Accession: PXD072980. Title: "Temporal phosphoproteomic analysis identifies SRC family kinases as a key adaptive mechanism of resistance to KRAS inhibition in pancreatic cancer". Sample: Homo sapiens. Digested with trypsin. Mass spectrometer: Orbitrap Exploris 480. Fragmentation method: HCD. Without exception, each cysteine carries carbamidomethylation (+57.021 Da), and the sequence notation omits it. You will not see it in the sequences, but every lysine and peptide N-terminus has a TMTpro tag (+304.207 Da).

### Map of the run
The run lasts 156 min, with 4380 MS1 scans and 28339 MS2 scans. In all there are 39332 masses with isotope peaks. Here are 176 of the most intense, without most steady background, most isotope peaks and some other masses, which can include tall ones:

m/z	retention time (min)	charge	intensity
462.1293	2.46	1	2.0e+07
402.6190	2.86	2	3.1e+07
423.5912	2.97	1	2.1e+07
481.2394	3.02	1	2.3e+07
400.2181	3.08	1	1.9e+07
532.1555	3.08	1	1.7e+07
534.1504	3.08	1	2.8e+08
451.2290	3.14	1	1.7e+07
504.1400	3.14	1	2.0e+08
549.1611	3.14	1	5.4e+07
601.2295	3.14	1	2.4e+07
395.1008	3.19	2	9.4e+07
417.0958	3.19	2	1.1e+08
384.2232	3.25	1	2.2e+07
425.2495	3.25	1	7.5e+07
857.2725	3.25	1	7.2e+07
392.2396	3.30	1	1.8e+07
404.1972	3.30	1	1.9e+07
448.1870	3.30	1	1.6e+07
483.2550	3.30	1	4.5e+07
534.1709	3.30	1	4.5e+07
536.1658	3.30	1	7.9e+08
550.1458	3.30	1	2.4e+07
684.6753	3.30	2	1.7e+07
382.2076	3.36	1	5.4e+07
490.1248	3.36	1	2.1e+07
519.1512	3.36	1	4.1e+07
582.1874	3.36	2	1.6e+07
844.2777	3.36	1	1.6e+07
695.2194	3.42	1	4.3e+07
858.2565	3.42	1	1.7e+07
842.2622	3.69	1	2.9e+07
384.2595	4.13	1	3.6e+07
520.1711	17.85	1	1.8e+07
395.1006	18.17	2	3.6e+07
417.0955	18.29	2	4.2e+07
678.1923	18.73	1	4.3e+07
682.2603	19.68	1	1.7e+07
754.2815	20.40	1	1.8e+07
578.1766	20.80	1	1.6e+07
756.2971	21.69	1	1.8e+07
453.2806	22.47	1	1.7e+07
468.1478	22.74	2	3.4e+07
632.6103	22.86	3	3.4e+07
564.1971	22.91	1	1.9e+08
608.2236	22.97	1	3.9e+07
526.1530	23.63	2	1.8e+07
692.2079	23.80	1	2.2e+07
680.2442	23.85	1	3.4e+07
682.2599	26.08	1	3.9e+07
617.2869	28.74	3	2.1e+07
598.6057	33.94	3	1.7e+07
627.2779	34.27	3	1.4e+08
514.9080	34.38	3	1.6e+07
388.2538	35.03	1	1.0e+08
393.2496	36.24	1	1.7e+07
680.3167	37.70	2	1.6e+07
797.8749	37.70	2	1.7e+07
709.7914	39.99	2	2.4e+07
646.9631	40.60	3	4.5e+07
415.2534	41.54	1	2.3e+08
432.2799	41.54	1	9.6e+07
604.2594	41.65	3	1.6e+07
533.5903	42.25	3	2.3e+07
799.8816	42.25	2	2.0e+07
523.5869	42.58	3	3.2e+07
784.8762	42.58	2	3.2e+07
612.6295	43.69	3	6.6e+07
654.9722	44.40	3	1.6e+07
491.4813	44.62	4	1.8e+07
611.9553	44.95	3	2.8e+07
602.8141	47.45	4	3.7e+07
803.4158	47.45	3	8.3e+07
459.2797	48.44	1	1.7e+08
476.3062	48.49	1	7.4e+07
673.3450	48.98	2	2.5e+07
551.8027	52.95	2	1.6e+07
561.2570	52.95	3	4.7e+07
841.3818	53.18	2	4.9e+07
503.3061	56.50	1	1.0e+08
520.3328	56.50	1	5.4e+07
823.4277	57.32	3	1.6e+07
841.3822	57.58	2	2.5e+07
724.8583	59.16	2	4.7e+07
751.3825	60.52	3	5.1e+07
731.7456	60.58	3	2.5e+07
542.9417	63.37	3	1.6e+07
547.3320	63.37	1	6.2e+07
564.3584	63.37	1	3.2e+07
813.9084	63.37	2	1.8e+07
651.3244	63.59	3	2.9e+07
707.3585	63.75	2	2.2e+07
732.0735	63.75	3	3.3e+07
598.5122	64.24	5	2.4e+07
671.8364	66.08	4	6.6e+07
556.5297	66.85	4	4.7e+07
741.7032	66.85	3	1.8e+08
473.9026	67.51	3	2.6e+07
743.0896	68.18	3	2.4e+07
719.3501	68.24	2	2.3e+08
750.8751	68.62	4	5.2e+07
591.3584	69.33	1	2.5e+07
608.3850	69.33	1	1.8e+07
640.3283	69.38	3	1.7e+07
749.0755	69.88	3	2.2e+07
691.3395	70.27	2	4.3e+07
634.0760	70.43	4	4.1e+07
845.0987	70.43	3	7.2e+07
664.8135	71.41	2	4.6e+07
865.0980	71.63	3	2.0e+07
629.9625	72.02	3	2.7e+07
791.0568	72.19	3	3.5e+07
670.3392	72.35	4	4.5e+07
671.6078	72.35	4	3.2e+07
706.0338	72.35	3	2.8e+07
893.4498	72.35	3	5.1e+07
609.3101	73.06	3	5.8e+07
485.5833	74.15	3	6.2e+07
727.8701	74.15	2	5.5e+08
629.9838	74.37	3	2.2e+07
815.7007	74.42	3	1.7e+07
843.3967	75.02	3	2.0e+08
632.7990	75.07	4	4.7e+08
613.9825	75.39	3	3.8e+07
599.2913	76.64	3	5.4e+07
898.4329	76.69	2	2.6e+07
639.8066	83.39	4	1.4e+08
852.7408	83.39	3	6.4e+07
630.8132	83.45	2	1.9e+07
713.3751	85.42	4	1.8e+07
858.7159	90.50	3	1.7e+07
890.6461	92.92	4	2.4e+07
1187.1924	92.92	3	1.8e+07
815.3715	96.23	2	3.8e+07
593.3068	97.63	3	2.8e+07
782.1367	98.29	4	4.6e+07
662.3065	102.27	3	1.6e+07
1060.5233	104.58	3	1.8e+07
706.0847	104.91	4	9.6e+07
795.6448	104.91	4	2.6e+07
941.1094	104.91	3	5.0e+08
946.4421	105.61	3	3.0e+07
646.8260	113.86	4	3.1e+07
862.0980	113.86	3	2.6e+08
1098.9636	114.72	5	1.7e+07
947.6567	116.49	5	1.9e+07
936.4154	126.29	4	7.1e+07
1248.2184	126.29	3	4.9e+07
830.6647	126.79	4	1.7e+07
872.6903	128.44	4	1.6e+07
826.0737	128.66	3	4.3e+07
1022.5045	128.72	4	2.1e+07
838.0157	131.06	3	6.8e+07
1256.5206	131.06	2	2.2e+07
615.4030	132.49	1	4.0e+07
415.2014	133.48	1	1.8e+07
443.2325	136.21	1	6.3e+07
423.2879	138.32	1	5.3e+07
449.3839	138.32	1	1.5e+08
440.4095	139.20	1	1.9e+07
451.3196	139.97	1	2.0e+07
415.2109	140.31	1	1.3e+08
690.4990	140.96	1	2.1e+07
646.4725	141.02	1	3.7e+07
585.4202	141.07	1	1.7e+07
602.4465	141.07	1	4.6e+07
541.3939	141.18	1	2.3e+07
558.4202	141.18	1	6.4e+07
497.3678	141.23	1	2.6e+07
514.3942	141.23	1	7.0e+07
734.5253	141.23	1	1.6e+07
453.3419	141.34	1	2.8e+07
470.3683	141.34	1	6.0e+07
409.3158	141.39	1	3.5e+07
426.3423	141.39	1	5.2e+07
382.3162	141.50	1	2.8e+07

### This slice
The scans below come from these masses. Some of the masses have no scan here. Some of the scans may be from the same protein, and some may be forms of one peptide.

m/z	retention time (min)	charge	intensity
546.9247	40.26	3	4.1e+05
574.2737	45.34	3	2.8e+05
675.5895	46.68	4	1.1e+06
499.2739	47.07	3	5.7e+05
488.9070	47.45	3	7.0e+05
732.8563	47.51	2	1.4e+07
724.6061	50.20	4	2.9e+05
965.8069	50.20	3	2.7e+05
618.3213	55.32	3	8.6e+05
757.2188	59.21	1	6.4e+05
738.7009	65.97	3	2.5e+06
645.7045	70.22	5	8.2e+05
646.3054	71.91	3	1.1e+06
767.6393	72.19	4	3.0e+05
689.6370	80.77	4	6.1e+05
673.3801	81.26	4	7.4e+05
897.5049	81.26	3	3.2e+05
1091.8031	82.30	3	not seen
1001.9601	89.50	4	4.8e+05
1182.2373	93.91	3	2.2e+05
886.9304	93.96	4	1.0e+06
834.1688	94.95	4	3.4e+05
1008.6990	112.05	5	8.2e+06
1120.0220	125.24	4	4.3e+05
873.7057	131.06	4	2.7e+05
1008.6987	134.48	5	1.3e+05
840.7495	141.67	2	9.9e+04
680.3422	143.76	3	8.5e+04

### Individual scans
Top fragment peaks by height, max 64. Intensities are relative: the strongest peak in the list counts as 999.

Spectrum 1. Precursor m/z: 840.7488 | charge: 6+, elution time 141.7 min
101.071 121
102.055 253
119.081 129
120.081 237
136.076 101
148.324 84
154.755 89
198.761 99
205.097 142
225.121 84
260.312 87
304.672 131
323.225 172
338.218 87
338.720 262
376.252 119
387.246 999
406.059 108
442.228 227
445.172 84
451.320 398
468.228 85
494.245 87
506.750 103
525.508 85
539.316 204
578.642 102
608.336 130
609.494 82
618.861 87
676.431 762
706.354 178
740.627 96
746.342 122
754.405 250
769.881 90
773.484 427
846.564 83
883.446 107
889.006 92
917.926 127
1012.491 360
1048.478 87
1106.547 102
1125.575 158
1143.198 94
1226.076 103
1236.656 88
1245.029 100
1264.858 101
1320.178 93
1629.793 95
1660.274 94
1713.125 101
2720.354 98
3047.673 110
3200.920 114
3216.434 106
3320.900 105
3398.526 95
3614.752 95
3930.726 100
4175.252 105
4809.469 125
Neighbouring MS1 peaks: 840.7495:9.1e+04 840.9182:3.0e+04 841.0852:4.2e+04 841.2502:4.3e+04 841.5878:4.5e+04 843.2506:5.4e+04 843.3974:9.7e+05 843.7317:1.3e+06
Peak labels:
101.071	imm. Q
102.055	imm. E
136.076	imm. Y
451.320	y1
769.881	b10²⁺
773.484	b4
1012.491	b15²⁺
1106.547	y26³⁺
1125.575	b7
Leading candidate: VLQQQGS(+79.97)QERSPGLMSEDSN(+0.98)LHYADIQVCSRPHAREVK, doubtful or VLQQQGS(+79.97)QERSPGLMSEDSNLHYADIQ(+0.98)VCSRPHAREVK, doubtful or VLQQQGSQERSPGLMSEDSNLHY(+79.97)ADIQVCSRPHAREVK as its M+1 isotope, doubtful or VLQQQGS(+79.97)QERSPGLMSEDSNLHYADIQVCSRPHAREVK as its M+1 isotope, doubtful
Source protein: Uncharacterized protein C11orf52 (C11orf52, Q96A22), if the peptide is right

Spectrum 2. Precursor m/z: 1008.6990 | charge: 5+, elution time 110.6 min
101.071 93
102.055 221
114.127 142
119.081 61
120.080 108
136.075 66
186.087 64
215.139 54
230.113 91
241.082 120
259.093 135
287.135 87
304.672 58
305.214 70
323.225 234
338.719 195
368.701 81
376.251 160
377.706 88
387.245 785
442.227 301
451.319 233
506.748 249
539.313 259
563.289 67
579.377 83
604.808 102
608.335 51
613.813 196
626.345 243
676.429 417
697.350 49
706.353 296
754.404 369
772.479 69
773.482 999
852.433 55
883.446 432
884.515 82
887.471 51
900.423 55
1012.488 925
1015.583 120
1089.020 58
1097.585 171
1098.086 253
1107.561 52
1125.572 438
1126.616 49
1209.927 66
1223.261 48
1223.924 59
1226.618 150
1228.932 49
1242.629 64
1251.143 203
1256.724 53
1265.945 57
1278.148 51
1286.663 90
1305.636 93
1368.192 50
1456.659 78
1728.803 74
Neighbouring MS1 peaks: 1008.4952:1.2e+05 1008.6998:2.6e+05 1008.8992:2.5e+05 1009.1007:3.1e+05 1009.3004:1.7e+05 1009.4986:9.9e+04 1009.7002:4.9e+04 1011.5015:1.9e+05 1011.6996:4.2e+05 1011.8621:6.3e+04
Peak labels:
101.071	imm. Q
102.055	imm. E
136.075	imm. Y
305.214	whole tag
451.319	y1
773.482	b4
884.515	b5-NH3
Leading candidate: VLQQQGSQERSPGLMSEDSNLHY(+79.97)ADIQVCSRPHAREVK as its M+1 isotope, doubtful or VLQQQGS(+79.97)QERSPGLMSEDSN(+0.98)LHYADIQVCSRPHAREVK, doubtful
Source protein: Uncharacterized protein C11orf52 (C11orf52, Q96A22), if the peptide is right

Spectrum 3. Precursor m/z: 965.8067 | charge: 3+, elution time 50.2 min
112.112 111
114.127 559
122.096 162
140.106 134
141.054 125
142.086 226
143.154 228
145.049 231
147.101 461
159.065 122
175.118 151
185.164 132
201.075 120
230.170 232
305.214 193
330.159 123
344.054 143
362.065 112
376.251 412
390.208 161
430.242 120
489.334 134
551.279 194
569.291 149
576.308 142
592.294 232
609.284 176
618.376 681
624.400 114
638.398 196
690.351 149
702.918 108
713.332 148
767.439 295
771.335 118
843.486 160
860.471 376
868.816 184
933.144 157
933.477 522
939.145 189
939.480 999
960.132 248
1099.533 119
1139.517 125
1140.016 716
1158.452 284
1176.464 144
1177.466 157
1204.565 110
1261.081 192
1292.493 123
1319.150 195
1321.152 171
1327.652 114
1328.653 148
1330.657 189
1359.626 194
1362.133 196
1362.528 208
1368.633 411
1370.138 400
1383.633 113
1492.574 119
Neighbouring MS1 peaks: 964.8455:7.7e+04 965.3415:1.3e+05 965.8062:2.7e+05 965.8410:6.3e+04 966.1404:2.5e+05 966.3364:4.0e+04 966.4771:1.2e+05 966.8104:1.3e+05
Peak labels:
175.118	y1
305.214	whole tag
376.251	b1
390.208	y3
489.334	b2
576.308	y5
618.376	b3
638.398	b6²⁺
690.351	y6
702.918	b7²⁺
767.439	b8²⁺
843.486	b5
860.471	b10²⁺
933.144	precursor-H3PO4³⁺
960.132	precursor-NH3³⁺
1139.517	y16²⁺
1158.452	y9-H2O
1176.464	y9
1177.466	y9 M+1
1362.528	y11
Leading candidate: AIEPQKEEADENY(+79.97)NSVNTR, confident
Source protein: Syntaxin-4 (STX4, Q12846)

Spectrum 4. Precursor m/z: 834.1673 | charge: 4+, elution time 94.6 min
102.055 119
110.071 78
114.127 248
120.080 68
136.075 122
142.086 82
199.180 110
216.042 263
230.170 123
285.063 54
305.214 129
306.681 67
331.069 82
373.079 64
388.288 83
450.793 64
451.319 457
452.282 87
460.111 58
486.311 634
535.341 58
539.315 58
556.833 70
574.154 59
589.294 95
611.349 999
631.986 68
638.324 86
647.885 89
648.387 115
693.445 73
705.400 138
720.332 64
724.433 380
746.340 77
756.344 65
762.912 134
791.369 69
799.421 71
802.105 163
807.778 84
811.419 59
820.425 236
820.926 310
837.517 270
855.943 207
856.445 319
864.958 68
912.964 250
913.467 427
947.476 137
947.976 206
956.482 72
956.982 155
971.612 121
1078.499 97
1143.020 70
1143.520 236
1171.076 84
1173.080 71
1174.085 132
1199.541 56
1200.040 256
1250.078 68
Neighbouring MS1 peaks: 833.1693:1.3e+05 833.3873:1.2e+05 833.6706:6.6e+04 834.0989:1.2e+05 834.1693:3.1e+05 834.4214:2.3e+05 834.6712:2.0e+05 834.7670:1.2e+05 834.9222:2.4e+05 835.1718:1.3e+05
Peak labels:
102.055	imm. E
120.080	imm. F
136.075	imm. Y
216.042	imm. Y(ph)
305.214	whole tag
331.069	int SY(+79.97)
373.079	int Y(+79.97)E
451.319	y1
452.282	b1
460.111	int SY(+79.97)E
486.311	b3²⁺
539.315	b2
574.154	int NSY(+79.97)E
611.349	y2
647.885	b6²⁺
648.387	b6²⁺ M+1
705.400	b7²⁺
724.433	y3
762.912	b8²⁺
811.419	b9-H2O²⁺
820.425	b9²⁺
820.926	b9²⁺ M+1
837.517	y4
855.943	b10²⁺
856.445	b10²⁺ M+1
912.964	b11²⁺
913.467	b11²⁺ M+1
947.476	b12-H2O²⁺
947.976	b12-NH3²⁺
956.482	b12²⁺
956.982	b12²⁺ M+1
971.612	b3
1199.541	b15²⁺
Leading candidate: FSKPPEDDDANSY(+79.97)ENVLICK, fairly confident or FSKPPEDDDANS(+79.97)YENVLICK, doubtful
Source protein: Linker for activation of T-cells family member 2 (LAT2, Q9GZY6)

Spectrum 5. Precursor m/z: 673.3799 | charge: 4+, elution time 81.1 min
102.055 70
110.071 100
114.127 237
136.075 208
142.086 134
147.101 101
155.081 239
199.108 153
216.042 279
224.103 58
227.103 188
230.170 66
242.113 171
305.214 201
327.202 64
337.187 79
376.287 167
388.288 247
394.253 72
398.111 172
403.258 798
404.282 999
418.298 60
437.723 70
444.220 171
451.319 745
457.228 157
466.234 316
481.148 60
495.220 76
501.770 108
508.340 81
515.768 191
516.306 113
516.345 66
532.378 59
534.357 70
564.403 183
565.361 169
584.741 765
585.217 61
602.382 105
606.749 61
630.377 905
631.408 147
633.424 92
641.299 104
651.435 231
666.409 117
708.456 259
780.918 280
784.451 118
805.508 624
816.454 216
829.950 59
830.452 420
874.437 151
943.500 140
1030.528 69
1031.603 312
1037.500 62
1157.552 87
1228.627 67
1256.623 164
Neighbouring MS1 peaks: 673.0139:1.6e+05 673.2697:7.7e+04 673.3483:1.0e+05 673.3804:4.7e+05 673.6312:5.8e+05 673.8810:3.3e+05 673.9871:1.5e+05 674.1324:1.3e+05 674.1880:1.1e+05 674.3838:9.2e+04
Peak labels:
102.055	imm. E
136.075	imm. Y
155.081	int PG
199.108	int PE-CO
216.042	imm. Y(ph)
224.103	int PGS-H2O
227.103	int PE
242.113	int PGS
305.214	whole tag
376.287	a1
394.253	y5-H2O²⁺
398.111	int PGY(+79.97)
403.258	y5²⁺
404.282	b1
451.319	y1
516.306	y7²⁺
516.345	int TK-H2O
532.378	int KV
534.357	int TK
564.403	y2
602.382	a3
630.377	b3
633.424	y3-H2O
651.435	y3
708.456	y4
780.918	b8²⁺
784.451	b5
805.508	y5
830.452	b9²⁺
943.500	b11²⁺
1030.528	int PGY(+79.97)TKV
1031.603	y7
Leading candidate: VPEPGY(+79.97)TKVPEPGSIK, confident
Source protein: Small proline-rich protein 3 (SPRR3, Q9UBC9)

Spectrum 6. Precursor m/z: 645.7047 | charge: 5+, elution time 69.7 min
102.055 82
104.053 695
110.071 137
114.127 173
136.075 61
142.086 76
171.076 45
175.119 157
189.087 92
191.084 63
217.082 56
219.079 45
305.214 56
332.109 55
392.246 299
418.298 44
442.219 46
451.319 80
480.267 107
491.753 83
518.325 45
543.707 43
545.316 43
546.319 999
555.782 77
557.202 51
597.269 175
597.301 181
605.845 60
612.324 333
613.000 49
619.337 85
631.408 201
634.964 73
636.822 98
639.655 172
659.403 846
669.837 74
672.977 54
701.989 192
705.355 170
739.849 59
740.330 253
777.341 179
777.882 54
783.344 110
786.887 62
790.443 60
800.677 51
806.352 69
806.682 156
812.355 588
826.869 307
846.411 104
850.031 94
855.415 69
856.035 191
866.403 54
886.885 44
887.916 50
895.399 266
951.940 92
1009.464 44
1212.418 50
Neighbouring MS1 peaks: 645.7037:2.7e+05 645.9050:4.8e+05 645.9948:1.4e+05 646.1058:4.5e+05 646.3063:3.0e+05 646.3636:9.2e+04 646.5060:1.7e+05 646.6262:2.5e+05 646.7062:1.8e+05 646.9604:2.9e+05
Peak labels:
102.055	imm. E
104.053	imm. M
110.071	imm. H
136.075	imm. Y
175.119	y1
189.087	int SE-CO
191.084	int MS-CO
217.082	int SE
219.079	int MS
305.214	whole tag
332.109	int SED
392.246	b1
442.219	y7²⁺
480.267	y4
491.753	y8²⁺
518.325	a3
546.319	b3
555.782	y9²⁺
597.269	y14³⁺
612.324	y10²⁺
619.337	y5-NH3
631.408	a4
634.964	y15³⁺
659.403	b4
669.837	y11²⁺
672.977	y16³⁺
701.989	y17³⁺
705.355	y12²⁺
740.330	y18³⁺
777.882	b12-H2O²⁺
783.344	y19³⁺
786.887	b12²⁺
790.443	b5
812.355	y20³⁺
826.869	y13²⁺
856.035	y21³⁺
866.403	y7-NH3
886.885	y14-NH3²⁺
895.399	y14²⁺
951.940	y15²⁺
Leading candidate: SPGLMSEDSNLHY(+79.97)ADIQVCSRPHAR, fairly confident
Source protein: Uncharacterized protein C11orf52 (C11orf52, Q96A22)

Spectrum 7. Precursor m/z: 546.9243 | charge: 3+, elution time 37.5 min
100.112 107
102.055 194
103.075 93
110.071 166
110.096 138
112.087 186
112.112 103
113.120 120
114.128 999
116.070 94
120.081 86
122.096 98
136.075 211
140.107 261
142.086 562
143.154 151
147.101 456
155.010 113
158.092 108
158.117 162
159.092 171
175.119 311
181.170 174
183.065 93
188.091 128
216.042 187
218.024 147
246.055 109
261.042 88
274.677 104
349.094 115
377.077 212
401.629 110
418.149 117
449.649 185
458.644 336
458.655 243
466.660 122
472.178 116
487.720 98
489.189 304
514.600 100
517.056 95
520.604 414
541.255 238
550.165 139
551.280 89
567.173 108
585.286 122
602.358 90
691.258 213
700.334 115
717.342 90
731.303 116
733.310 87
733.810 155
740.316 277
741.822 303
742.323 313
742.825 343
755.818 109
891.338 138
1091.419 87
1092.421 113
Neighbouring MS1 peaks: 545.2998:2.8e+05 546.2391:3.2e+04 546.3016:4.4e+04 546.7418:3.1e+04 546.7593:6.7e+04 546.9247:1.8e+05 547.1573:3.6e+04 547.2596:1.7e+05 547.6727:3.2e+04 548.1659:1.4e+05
Peak labels:
102.055	imm. E
112.087	imm. R-NH3
136.075	imm. Y
158.092	y1-NH3
159.092	imm. W
175.119	y1
216.042	imm. Y(ph)
274.677	b2²⁺
418.149	y2
602.358	b3-NH3
691.258	y4
891.338	y6
1091.419	y8
1092.421	y8 M+1
Leading candidate: SRAEAESWY(+79.97)R, confident
Source protein: Keratin, type II cuticular Hb6 (KRT86, O43790) (or a close relative), a common contaminant

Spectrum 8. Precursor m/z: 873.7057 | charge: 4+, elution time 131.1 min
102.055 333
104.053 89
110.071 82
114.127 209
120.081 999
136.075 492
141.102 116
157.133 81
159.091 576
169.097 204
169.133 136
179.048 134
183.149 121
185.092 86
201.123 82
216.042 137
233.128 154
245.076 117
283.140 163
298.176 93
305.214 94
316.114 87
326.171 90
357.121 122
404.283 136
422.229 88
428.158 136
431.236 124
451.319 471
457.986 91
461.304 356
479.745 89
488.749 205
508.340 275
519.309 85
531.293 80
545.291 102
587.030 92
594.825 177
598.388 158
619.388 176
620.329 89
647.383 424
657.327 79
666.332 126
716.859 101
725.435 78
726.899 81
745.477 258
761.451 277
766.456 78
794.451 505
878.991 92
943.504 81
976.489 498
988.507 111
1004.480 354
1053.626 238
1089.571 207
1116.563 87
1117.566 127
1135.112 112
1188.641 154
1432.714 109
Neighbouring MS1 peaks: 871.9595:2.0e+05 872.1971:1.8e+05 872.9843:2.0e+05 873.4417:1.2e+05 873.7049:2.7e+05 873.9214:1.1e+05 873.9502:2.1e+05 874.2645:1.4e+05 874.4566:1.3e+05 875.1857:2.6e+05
Peak labels:
102.055	imm. E
104.053	imm. M
120.081	imm. F
136.075	imm. Y
216.042	imm. Y(ph)
298.176	int PVT
305.214	whole tag
404.283	b1
451.319	y1
508.340	y2
519.309	b2
745.477	b4
878.991	y13²⁺
988.507	b5
1053.626	y7
1116.563	b6
1432.714	b9
Leading candidate: VDLIY(+79.97)QNTTAMTIYENLAPVTTFGK, fairly confident
Source protein: Receptor-type tyrosine-protein phosphatase eta (PTPRJ, Q12913)

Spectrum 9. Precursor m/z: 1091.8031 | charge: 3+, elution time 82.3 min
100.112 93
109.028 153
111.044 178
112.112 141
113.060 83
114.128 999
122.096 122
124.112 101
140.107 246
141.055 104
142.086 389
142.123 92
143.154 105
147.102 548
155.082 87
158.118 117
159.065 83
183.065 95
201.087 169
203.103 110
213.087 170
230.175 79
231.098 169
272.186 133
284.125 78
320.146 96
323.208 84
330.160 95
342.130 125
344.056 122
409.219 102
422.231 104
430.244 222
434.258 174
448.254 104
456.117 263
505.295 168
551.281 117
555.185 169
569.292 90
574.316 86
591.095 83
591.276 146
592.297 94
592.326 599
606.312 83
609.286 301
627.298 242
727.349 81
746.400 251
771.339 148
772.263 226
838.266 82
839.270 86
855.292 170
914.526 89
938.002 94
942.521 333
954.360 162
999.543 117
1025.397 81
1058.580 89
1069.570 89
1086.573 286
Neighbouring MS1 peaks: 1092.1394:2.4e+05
Peak labels:
201.087	y2-H2O
284.125	int GEP
320.146	y3
342.130	int PDE
434.258	b1
456.117	int PDY(+79.97)
505.295	b2
555.185	int PDY(+79.97)V
574.316	b3-H2O
592.326	b3
746.400	b5
914.526	a7
942.521	b7
999.543	b8
1058.580	a9
1086.573	b9
Leading candidate: EASPGPVGSPDEEDGEPDY(+79.97)VNGEVAATEA as its M+1 isotope, leaning or EASPGPVGSPDEEDGEPDY(+79.97)VN(+0.98)GEVAATEA, doubtful
Source protein: Linker for activation of T-cells family member 2 (LAT2, Q9GZY6)

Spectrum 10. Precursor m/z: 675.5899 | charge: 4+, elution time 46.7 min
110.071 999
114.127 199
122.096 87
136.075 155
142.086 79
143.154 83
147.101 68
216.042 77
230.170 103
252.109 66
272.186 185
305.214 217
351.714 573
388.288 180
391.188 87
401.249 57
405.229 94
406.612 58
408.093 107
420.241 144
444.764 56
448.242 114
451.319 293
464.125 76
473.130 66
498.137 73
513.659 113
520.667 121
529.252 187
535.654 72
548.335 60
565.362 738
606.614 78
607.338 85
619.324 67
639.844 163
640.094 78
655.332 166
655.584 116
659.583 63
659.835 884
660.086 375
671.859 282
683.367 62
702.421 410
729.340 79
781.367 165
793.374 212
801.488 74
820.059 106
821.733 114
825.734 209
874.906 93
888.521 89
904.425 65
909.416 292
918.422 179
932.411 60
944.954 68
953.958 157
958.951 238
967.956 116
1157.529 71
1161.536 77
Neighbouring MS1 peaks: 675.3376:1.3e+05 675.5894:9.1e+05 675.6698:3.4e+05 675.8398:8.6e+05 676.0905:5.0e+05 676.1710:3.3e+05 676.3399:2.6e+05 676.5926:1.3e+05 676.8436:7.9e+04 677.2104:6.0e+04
Peak labels: none
Leading candidate: no reliable match

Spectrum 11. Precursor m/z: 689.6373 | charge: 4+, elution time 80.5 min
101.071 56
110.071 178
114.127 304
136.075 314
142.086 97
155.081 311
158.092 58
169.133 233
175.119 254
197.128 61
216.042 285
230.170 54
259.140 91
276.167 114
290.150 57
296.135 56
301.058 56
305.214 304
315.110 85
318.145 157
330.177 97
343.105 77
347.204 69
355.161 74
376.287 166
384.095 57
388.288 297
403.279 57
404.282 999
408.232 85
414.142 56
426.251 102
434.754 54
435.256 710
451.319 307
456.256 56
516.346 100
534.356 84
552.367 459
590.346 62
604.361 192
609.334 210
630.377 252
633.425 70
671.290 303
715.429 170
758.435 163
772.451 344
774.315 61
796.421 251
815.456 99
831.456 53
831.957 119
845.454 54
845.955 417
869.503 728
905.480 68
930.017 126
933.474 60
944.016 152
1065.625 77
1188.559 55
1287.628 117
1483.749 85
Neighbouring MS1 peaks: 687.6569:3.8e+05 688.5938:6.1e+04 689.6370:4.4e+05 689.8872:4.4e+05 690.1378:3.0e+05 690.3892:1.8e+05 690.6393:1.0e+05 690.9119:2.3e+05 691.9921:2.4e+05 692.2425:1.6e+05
Peak labels:
101.071	imm. Q
136.075	imm. Y
155.081	int PG
169.133	int VP-CO
197.128	int VP
216.042	imm. Y(ph)
301.058	int GY(+79.97)
305.214	whole tag
318.145	int PGY
355.161	int PEQ
376.287	a1
404.282	b1
426.251	y5-H2O²⁺
435.256	y5²⁺
451.319	y1
534.356	y2-H2O
552.367	y2
630.377	b3
633.425	int TKV
715.429	y3
758.435	b4
772.451	y4
796.421	b8²⁺
815.456	b5
845.955	b9²⁺
869.503	y5
944.016	b11²⁺
1065.625	y7
Leading candidate: VPEQGY(+79.97)TKVPVPGYTK, confident
Source protein: Small proline-rich protein 3 (SPRR3, Q9UBC9)

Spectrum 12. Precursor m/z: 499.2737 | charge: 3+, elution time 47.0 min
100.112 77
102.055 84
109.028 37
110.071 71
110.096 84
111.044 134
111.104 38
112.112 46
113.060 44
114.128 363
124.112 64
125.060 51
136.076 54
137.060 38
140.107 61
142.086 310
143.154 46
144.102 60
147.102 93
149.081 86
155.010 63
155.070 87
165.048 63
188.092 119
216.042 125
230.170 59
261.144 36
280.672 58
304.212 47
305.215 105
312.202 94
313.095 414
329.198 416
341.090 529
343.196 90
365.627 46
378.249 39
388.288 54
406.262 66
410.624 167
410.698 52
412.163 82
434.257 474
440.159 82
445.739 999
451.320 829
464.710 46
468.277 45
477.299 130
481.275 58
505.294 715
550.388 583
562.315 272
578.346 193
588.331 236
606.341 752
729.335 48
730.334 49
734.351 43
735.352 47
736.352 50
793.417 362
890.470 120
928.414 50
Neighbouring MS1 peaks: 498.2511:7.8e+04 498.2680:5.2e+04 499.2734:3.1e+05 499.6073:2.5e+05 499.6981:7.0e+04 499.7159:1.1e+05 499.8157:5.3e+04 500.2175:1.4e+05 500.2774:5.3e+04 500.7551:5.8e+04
Peak labels:
102.055	imm. E
136.076	imm. Y
216.042	imm. Y(ph)
305.215	whole tag
313.095	int PY(+79.97)-CO
341.090	int PY(+79.97)
406.262	a1
434.257	b1
440.159	int PY(+79.97)V
445.739	y4²⁺
451.320	y1
477.299	a2
505.294	b2
550.388	y2
578.346	a3
588.331	b3-H2O
606.341	b3
793.417	y3
890.470	y4
928.414	b5-H2O
Leading candidate: EATPY(+79.97)VK, confident
Source protein: Beta-1-syntrophin (SNTB1, Q13884)

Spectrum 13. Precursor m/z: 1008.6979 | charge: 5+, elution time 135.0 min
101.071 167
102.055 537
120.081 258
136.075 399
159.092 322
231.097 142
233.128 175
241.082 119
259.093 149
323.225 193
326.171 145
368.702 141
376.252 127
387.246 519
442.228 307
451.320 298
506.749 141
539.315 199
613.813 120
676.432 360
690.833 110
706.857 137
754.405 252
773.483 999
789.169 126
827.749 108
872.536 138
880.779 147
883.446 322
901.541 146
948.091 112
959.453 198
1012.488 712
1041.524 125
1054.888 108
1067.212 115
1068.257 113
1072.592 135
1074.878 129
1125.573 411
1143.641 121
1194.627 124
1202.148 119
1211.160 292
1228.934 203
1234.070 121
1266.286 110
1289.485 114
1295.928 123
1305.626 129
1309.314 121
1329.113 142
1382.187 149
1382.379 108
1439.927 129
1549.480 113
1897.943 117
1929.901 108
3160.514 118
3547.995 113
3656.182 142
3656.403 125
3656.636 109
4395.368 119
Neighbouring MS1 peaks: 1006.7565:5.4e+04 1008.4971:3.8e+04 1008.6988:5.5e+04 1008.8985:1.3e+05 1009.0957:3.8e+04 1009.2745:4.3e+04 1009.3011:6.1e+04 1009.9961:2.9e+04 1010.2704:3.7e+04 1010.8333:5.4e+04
Peak labels:
101.071	imm. Q
102.055	imm. E
136.075	imm. Y
451.320	y1
773.483	b4
901.541	b5
Leading candidate: VLQQQGSQERSPGLMSEDSNLHY(+79.97)ADIQVCSRPHAREVK as its M+1 isotope, doubtful or VLQQQGS(+79.97)QERSPGLMSEDSN(+0.98)LHYADIQVCSRPHAREVK, doubtful
Source protein: Uncharacterized protein C11orf52 (C11orf52, Q96A22), if the peptide is right

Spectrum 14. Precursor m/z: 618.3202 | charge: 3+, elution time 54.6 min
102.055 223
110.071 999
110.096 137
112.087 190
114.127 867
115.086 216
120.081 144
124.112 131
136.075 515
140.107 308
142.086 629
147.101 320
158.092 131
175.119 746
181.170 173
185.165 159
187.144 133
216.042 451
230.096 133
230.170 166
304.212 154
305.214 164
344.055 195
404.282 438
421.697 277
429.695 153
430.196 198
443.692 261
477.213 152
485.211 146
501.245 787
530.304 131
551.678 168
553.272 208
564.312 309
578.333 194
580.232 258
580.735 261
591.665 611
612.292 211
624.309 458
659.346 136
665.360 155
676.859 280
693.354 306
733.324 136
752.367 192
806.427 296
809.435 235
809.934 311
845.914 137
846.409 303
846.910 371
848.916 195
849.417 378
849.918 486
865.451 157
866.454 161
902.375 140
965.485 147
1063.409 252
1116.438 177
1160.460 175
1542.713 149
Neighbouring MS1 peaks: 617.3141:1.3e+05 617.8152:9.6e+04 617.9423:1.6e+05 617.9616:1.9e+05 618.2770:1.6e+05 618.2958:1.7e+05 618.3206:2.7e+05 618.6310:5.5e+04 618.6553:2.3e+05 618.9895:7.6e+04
Peak labels:
112.087	imm. R-NH3
136.075	imm. Y
158.092	y1-NH3
175.119	y1
216.042	imm. Y(ph)
305.214	whole tag
501.245	y3
676.859	b6²⁺
1116.438	y8
Leading candidate: KIY(+79.97)SGDYYR, fairly confident
Source protein: Tyrosine-protein kinase receptor TYRO3 (TYRO3, Q06418) (or a close relative)

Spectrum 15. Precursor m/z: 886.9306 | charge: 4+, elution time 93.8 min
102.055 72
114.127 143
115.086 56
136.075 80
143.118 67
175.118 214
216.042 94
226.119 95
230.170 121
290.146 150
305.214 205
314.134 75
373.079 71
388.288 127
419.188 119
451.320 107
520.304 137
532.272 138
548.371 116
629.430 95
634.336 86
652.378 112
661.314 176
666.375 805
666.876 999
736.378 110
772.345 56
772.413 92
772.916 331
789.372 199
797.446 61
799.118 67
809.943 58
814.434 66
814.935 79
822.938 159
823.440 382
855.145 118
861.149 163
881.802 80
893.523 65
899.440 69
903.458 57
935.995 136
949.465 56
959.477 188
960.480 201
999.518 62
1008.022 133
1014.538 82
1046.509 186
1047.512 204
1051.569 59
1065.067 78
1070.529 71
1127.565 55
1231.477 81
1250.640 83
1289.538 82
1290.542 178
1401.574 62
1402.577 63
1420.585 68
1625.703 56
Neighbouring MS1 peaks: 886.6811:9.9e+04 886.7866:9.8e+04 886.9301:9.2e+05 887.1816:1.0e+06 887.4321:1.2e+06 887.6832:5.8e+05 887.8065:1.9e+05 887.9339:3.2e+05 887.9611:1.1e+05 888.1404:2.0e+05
Peak labels:
102.055	imm. E
136.075	imm. Y
175.118	y1
216.042	imm. Y(ph)
290.146	y2
305.214	whole tag
314.134	int PDT
419.188	y3
520.304	b2
532.272	y4
661.314	y5
666.375	b6²⁺
666.876	b6²⁺ M+1
736.378	b4
772.345	y6-NH3
772.413	b8²⁺
789.372	y6
822.938	b9²⁺
899.440	b5
959.477	y8
960.480	y8 M+1
1046.509	y9
1047.512	y9 M+1
1289.538	y10
Leading candidate: SQSEYKPDTPQSGLEY(+79.97)SGIQELEDR, confident
Source protein: Serine/threonine-protein kinase N2 (PKN2, Q16513)

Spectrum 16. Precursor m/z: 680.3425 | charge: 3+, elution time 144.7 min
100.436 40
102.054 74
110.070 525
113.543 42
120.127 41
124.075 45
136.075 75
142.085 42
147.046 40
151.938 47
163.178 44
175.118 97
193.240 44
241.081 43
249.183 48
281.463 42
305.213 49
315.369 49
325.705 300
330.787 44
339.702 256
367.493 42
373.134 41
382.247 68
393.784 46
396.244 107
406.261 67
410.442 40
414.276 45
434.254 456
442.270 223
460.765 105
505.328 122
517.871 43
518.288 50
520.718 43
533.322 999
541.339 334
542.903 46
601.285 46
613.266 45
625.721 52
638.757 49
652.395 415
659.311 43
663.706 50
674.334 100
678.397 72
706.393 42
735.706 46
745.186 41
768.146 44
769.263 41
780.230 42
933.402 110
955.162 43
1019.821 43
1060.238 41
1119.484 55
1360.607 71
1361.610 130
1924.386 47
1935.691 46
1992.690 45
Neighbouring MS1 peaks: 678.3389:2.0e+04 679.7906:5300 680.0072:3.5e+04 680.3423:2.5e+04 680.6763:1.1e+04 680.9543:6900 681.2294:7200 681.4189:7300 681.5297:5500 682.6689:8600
Peak labels:
102.054	imm. E
110.070	imm. H
136.075	imm. Y
175.118	y1
305.213	whole tag
339.702	b3²⁺
396.244	b4²⁺
414.276	a1
442.270	b1
460.765	b5²⁺
541.339	b2
674.334	precursor-NH3³⁺
678.397	b3
933.402	y7
1360.607	y11
1361.610	y11 M+1
Leading candidate: HVHLENATEY(+79.97)ATLR as its M+1 isotope, tentative
Source protein: Uncharacterized protein C11orf52 (C11orf52, Q96A22), if the peptide is right

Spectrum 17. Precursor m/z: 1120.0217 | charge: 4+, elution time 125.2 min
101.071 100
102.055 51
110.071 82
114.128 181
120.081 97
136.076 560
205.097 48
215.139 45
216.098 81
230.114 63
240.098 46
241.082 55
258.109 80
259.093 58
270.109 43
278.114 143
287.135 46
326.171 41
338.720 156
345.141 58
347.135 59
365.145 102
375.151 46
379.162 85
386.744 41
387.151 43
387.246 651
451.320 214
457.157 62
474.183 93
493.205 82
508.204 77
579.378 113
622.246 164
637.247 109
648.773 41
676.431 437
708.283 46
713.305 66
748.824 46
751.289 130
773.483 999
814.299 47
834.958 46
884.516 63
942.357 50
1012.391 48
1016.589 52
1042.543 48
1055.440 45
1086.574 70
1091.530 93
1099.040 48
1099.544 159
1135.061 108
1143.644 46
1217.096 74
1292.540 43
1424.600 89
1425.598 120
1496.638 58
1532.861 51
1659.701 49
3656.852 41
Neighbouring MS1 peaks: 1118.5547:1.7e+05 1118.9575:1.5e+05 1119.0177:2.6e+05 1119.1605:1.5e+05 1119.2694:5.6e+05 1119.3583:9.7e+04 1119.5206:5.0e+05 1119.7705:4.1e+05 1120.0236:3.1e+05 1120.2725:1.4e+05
Peak labels: none
Leading candidate: none found

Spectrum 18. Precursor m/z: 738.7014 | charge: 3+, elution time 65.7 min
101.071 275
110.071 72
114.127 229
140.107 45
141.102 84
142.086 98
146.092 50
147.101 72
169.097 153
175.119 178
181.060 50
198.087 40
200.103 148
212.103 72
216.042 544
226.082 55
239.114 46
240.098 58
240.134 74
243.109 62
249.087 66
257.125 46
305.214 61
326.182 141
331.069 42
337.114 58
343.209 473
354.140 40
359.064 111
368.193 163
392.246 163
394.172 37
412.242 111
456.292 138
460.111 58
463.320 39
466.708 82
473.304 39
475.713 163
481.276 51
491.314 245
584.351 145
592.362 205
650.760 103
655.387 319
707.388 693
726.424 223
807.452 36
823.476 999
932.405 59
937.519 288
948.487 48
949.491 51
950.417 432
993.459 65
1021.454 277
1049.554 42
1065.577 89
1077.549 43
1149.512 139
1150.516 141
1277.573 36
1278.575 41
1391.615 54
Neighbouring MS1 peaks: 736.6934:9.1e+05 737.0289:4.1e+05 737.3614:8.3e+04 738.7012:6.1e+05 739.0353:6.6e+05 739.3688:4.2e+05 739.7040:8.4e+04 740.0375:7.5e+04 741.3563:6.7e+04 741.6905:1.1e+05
Peak labels:
101.071	imm. Q
141.102	int PA-CO
169.097	int PA
175.119	y1
200.103	int AQ
212.103	int NP
216.042	imm. Y(ph)
240.134	int PAA
243.109	int QN
257.125	int QQ
305.214	whole tag
326.182	y3-NH3
331.069	int DY(+79.97)-CO
343.209	y3
359.064	int DY(+79.97)
368.193	int PAAQ
392.246	b1
412.242	y8²⁺
456.292	y4
460.111	int TDY(+79.97)
463.320	a2
473.304	b2-H2O
481.276	int PAAQI
491.314	b2
584.351	y5
592.362	b3
655.387	y6
707.388	b4
726.424	y7
823.476	y8
932.405	b5-H2O
937.519	y9
950.417	b5
993.459	a6
1021.454	b6
1065.577	y10
1149.512	b7
1150.516	b7 M+1
1277.573	b8
1278.575	b8 M+1
1391.615	b9
Leading candidate: SVTDY(+79.97)AQQNPAAQIPAR, confident
Source protein: Isoform 6 of Unconventional myosin-VI (MYO6, Q9UM54-6)

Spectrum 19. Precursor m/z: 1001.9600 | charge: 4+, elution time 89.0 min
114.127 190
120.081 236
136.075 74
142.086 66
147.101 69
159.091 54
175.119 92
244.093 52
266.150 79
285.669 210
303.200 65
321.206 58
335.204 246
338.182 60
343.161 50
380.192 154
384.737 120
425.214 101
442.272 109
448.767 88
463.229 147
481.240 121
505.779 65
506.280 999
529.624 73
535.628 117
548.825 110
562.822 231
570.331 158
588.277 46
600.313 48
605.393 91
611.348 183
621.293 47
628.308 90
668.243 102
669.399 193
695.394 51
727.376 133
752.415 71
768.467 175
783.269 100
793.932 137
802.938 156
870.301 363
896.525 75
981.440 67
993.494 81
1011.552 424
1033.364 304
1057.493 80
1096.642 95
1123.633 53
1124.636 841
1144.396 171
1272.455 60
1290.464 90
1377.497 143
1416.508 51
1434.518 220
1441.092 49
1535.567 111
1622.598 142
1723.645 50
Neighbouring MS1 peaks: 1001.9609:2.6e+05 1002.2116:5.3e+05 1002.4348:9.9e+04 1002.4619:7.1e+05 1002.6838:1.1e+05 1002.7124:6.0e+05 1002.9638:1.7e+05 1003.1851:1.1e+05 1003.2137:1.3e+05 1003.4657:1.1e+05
Peak labels:
120.081	imm. F
136.075	imm. Y
175.119	y1
244.093	int QD
266.150	int PPA
285.669	b2²⁺
335.204	b3²⁺
338.182	y2
343.161	int VQD
380.192	int PPAN
384.737	b4²⁺
425.214	y3
442.272	b1
448.767	b5²⁺
481.240	int PPANT
506.280	b6²⁺
562.822	b7²⁺
570.331	b2
611.348	b8²⁺
628.308	int PPANTF
668.243	y4
669.399	b3
695.394	b10²⁺
752.415	b11²⁺
768.467	b4
783.269	y5
793.932	b12-H2O²⁺
802.938	b12²⁺
870.301	y6
896.525	b5
1011.552	b6
1033.364	y7
1096.642	a7
1124.636	b7
1144.396	y8-NH3
1272.455	y9-H2O
1290.464	y9
1377.497	y10
1416.508	y11-H2O
1434.518	y11
1441.092	y26²⁺
1535.567	y12
1622.598	y13
1723.645	y14
Leading candidate: HQVVQDLPPANTFVGTGDTTSTGSEQYSDY(+79.97)SYR, fairly confident
Source protein: Protocadherin-1 (PCDH1, Q08174)

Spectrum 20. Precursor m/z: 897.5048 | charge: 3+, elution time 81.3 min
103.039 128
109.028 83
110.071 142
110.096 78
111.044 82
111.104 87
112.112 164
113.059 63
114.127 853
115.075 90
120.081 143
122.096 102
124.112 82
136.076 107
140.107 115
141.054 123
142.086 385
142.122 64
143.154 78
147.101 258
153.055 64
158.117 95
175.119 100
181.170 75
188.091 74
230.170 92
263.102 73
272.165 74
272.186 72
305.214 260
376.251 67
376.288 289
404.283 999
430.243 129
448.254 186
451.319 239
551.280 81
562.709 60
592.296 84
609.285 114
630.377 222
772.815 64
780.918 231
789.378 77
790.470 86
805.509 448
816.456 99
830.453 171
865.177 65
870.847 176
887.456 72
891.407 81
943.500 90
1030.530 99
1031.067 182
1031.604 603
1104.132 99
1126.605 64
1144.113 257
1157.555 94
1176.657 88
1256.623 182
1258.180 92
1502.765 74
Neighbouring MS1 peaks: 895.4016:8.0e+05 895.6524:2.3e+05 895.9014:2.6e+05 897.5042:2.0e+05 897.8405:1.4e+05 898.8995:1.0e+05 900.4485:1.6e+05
The same neutral mass as scan 5, at another charge and at about the same time. The peaks in common include that scan's b1, b3, b8²⁺, b9²⁺, b11²⁺, y1, y5 and y7.
Peak labels:
136.076	imm. Y
305.214	whole tag
376.288	a1
404.283	b1
451.319	y1
630.377	b3
780.918	b8²⁺
805.509	y5
830.453	b9²⁺
943.500	b11²⁺
1030.530	int PGY(+79.97)TKV
1031.067	y13²⁺
1031.604	y7
1144.113	y15²⁺
Leading candidate: VPEPGY(+79.97)TKVPEPGSIK, fairly confident
Source protein: Small proline-rich protein 3 (SPRR3, Q9UBC9)

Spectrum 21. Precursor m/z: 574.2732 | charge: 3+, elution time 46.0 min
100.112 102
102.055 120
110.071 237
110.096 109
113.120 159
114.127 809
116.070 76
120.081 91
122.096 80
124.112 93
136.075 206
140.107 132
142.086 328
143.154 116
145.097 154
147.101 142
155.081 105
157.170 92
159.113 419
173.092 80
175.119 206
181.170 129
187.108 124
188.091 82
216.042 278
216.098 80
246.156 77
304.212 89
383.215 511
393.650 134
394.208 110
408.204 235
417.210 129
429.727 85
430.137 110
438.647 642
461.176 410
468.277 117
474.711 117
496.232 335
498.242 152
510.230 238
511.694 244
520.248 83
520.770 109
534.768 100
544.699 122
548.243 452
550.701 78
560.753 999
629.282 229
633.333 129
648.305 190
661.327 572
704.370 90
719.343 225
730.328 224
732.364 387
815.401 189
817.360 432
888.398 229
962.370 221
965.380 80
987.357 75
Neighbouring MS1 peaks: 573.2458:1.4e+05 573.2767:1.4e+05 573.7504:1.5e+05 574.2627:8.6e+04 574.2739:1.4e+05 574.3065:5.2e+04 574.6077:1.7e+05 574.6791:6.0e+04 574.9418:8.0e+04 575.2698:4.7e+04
Peak labels:
110.071	imm. H
136.075	imm. Y
175.119	y1
216.042	imm. Y(ph)
246.156	y2
383.215	y3
498.242	y4
520.248	a1
548.243	b1
629.282	y5
633.333	a2
661.327	b2
704.370	a3
730.328	y6
732.364	b3
815.401	b4-H2O
817.360	y7
888.398	y8
Leading candidate: Y(+79.97)LATASTMDHAR, confident
Source protein: Myelin basic protein (MBP, P02686)

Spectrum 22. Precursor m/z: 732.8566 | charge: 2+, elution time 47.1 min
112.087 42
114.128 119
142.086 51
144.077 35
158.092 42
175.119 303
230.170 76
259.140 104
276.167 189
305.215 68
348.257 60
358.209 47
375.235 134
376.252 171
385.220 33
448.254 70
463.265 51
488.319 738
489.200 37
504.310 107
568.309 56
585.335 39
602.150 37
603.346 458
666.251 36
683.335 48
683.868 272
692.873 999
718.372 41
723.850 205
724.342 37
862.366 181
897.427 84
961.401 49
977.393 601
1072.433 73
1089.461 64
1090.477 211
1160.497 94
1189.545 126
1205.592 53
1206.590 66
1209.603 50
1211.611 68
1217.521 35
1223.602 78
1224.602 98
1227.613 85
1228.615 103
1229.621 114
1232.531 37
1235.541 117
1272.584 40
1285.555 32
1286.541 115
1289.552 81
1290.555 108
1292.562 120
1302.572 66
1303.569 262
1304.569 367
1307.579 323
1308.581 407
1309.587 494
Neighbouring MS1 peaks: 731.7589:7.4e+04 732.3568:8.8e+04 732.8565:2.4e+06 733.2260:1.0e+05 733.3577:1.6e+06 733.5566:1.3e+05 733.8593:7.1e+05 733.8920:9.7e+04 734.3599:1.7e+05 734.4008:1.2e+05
Peak labels:
112.087	imm. R-NH3
158.092	y1-NH3
175.119	y1
259.140	y2-NH3
276.167	y2
305.215	whole tag
348.257	a1
358.209	y3-NH3
375.235	y3
376.252	b1
488.319	y4
504.310	b2
585.335	y5-H2O
602.150	int QY(+79.97)DD
603.346	y5
683.868	precursor-H3PO4²⁺
718.372	y6
723.850	precursor-H2O²⁺
724.342	precursor-NH3²⁺
862.366	b4
961.401	y7
977.393	b5
1072.433	y8-NH3
1089.461	y8
1090.477	b6
1189.545	b7
1272.584	b8-H2O
Leading candidate: AQY(+79.97)DDIVTR, confident
Source protein: Keratin, type II cuticular Hb6 (KRT86, O43790) (or a close relative), a common contaminant

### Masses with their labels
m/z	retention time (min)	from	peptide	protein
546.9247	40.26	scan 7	SRAEAESWY(+79.97)R	KRT86 (or a close relative), a contaminant
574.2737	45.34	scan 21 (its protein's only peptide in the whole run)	Y(+79.97)LATASTMDHAR	MBP (rests on one peptide)
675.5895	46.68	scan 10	not assigned	-
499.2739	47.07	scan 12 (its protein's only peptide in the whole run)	EATPY(+79.97)VK	SNTB1 (rests on one peptide)
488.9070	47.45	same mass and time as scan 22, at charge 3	AQY(+79.97)DDIVTR	KRT86 (or a close relative), a contaminant
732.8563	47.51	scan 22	AQY(+79.97)DDIVTR	KRT86 (or a close relative), a contaminant
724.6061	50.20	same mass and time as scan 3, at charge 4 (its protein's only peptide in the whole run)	AIEPQKEEADENY(+79.97)NSVNTR	STX4 (rests on one peptide)
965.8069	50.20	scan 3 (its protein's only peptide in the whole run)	AIEPQKEEADENY(+79.97)NSVNTR	STX4 (rests on one peptide)
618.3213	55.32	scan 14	KIY(+79.97)SGDYYR	TYRO3 (or a close relative)
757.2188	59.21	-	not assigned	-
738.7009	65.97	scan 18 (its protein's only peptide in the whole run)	SVTDY(+79.97)AQQNPAAQIPAR	MYO6 (rests on one peptide)
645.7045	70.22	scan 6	SPGLMSEDSNLHY(+79.97)ADIQVCSRPHAR	C11orf52
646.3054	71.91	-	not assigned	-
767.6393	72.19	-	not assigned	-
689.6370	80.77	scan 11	VPEQGY(+79.97)TKVPVPGYTK	SPRR3
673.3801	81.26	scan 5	VPEPGY(+79.97)TKVPEPGSIK	SPRR3
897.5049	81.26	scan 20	VPEPGY(+79.97)TKVPEPGSIK	SPRR3
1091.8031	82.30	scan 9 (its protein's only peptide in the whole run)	EASPGPVGSPDEEDGEPDY(+79.97)VNGEVAATEA as its M+1 isotope (uncertain)	LAT2 (rests on one peptide)
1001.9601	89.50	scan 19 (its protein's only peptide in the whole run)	HQVVQDLPPANTFVGTGDTTSTGSEQYSDY(+79.97)SYR	PCDH1 (rests on one peptide)
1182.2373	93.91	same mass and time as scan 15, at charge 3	SQSEYKPDTPQSGLEY(+79.97)SGIQELEDR	PKN2
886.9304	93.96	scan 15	SQSEYKPDTPQSGLEY(+79.97)SGIQELEDR	PKN2
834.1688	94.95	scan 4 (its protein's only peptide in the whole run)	FSKPPEDDDANSY(+79.97)ENVLICK (site uncertain)	LAT2 (rests on one peptide)
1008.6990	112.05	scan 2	VLQQQGSQERSPGLMSEDSNLHY(+79.97)ADIQVCSRPHAREVK as its M+1 isotope (only a guess)	C11orf52, if the peptide is right
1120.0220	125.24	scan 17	not assigned	-
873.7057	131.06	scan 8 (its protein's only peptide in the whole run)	VDLIY(+79.97)QNTTAMTIYENLAPVTTFGK	PTPRJ (rests on one peptide)
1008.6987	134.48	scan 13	VLQQQGSQERSPGLMSEDSNLHY(+79.97)ADIQVCSRPHAREVK as its M+1 isotope (only a guess)	C11orf52, if the peptide is right
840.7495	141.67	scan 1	VLQQQGS(+79.97)QERSPGLMSEDSN(+0.98)LHYADIQVCSRPHAREVK (only a guess)	C11orf52, if the peptide is right
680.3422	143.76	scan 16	HVHLENATEY(+79.97)ATLR as its M+1 isotope (uncertain)	C11orf52, if the peptide is right

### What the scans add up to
- Scans 4 and 9: 2 peptides of Linker for activation of T-cells family member 2 (LAT2, Q9GZY6). These scans cover residues 124-143 and 215-243 of its 243 residues.
- Scans 5, 11 and 20: 2 peptides of Small proline-rich protein 3 (SPRR3, Q9UBC9). These scans cover residues 101-116 and 133-148 of its 169 residues.
- Scans 7 and 22: 2 peptides of Keratin, type II cuticular Hb6 (KRT86, O43790), a common contaminant. These scans cover residues 280-298 of its 486 residues. Each could also come from a close relative.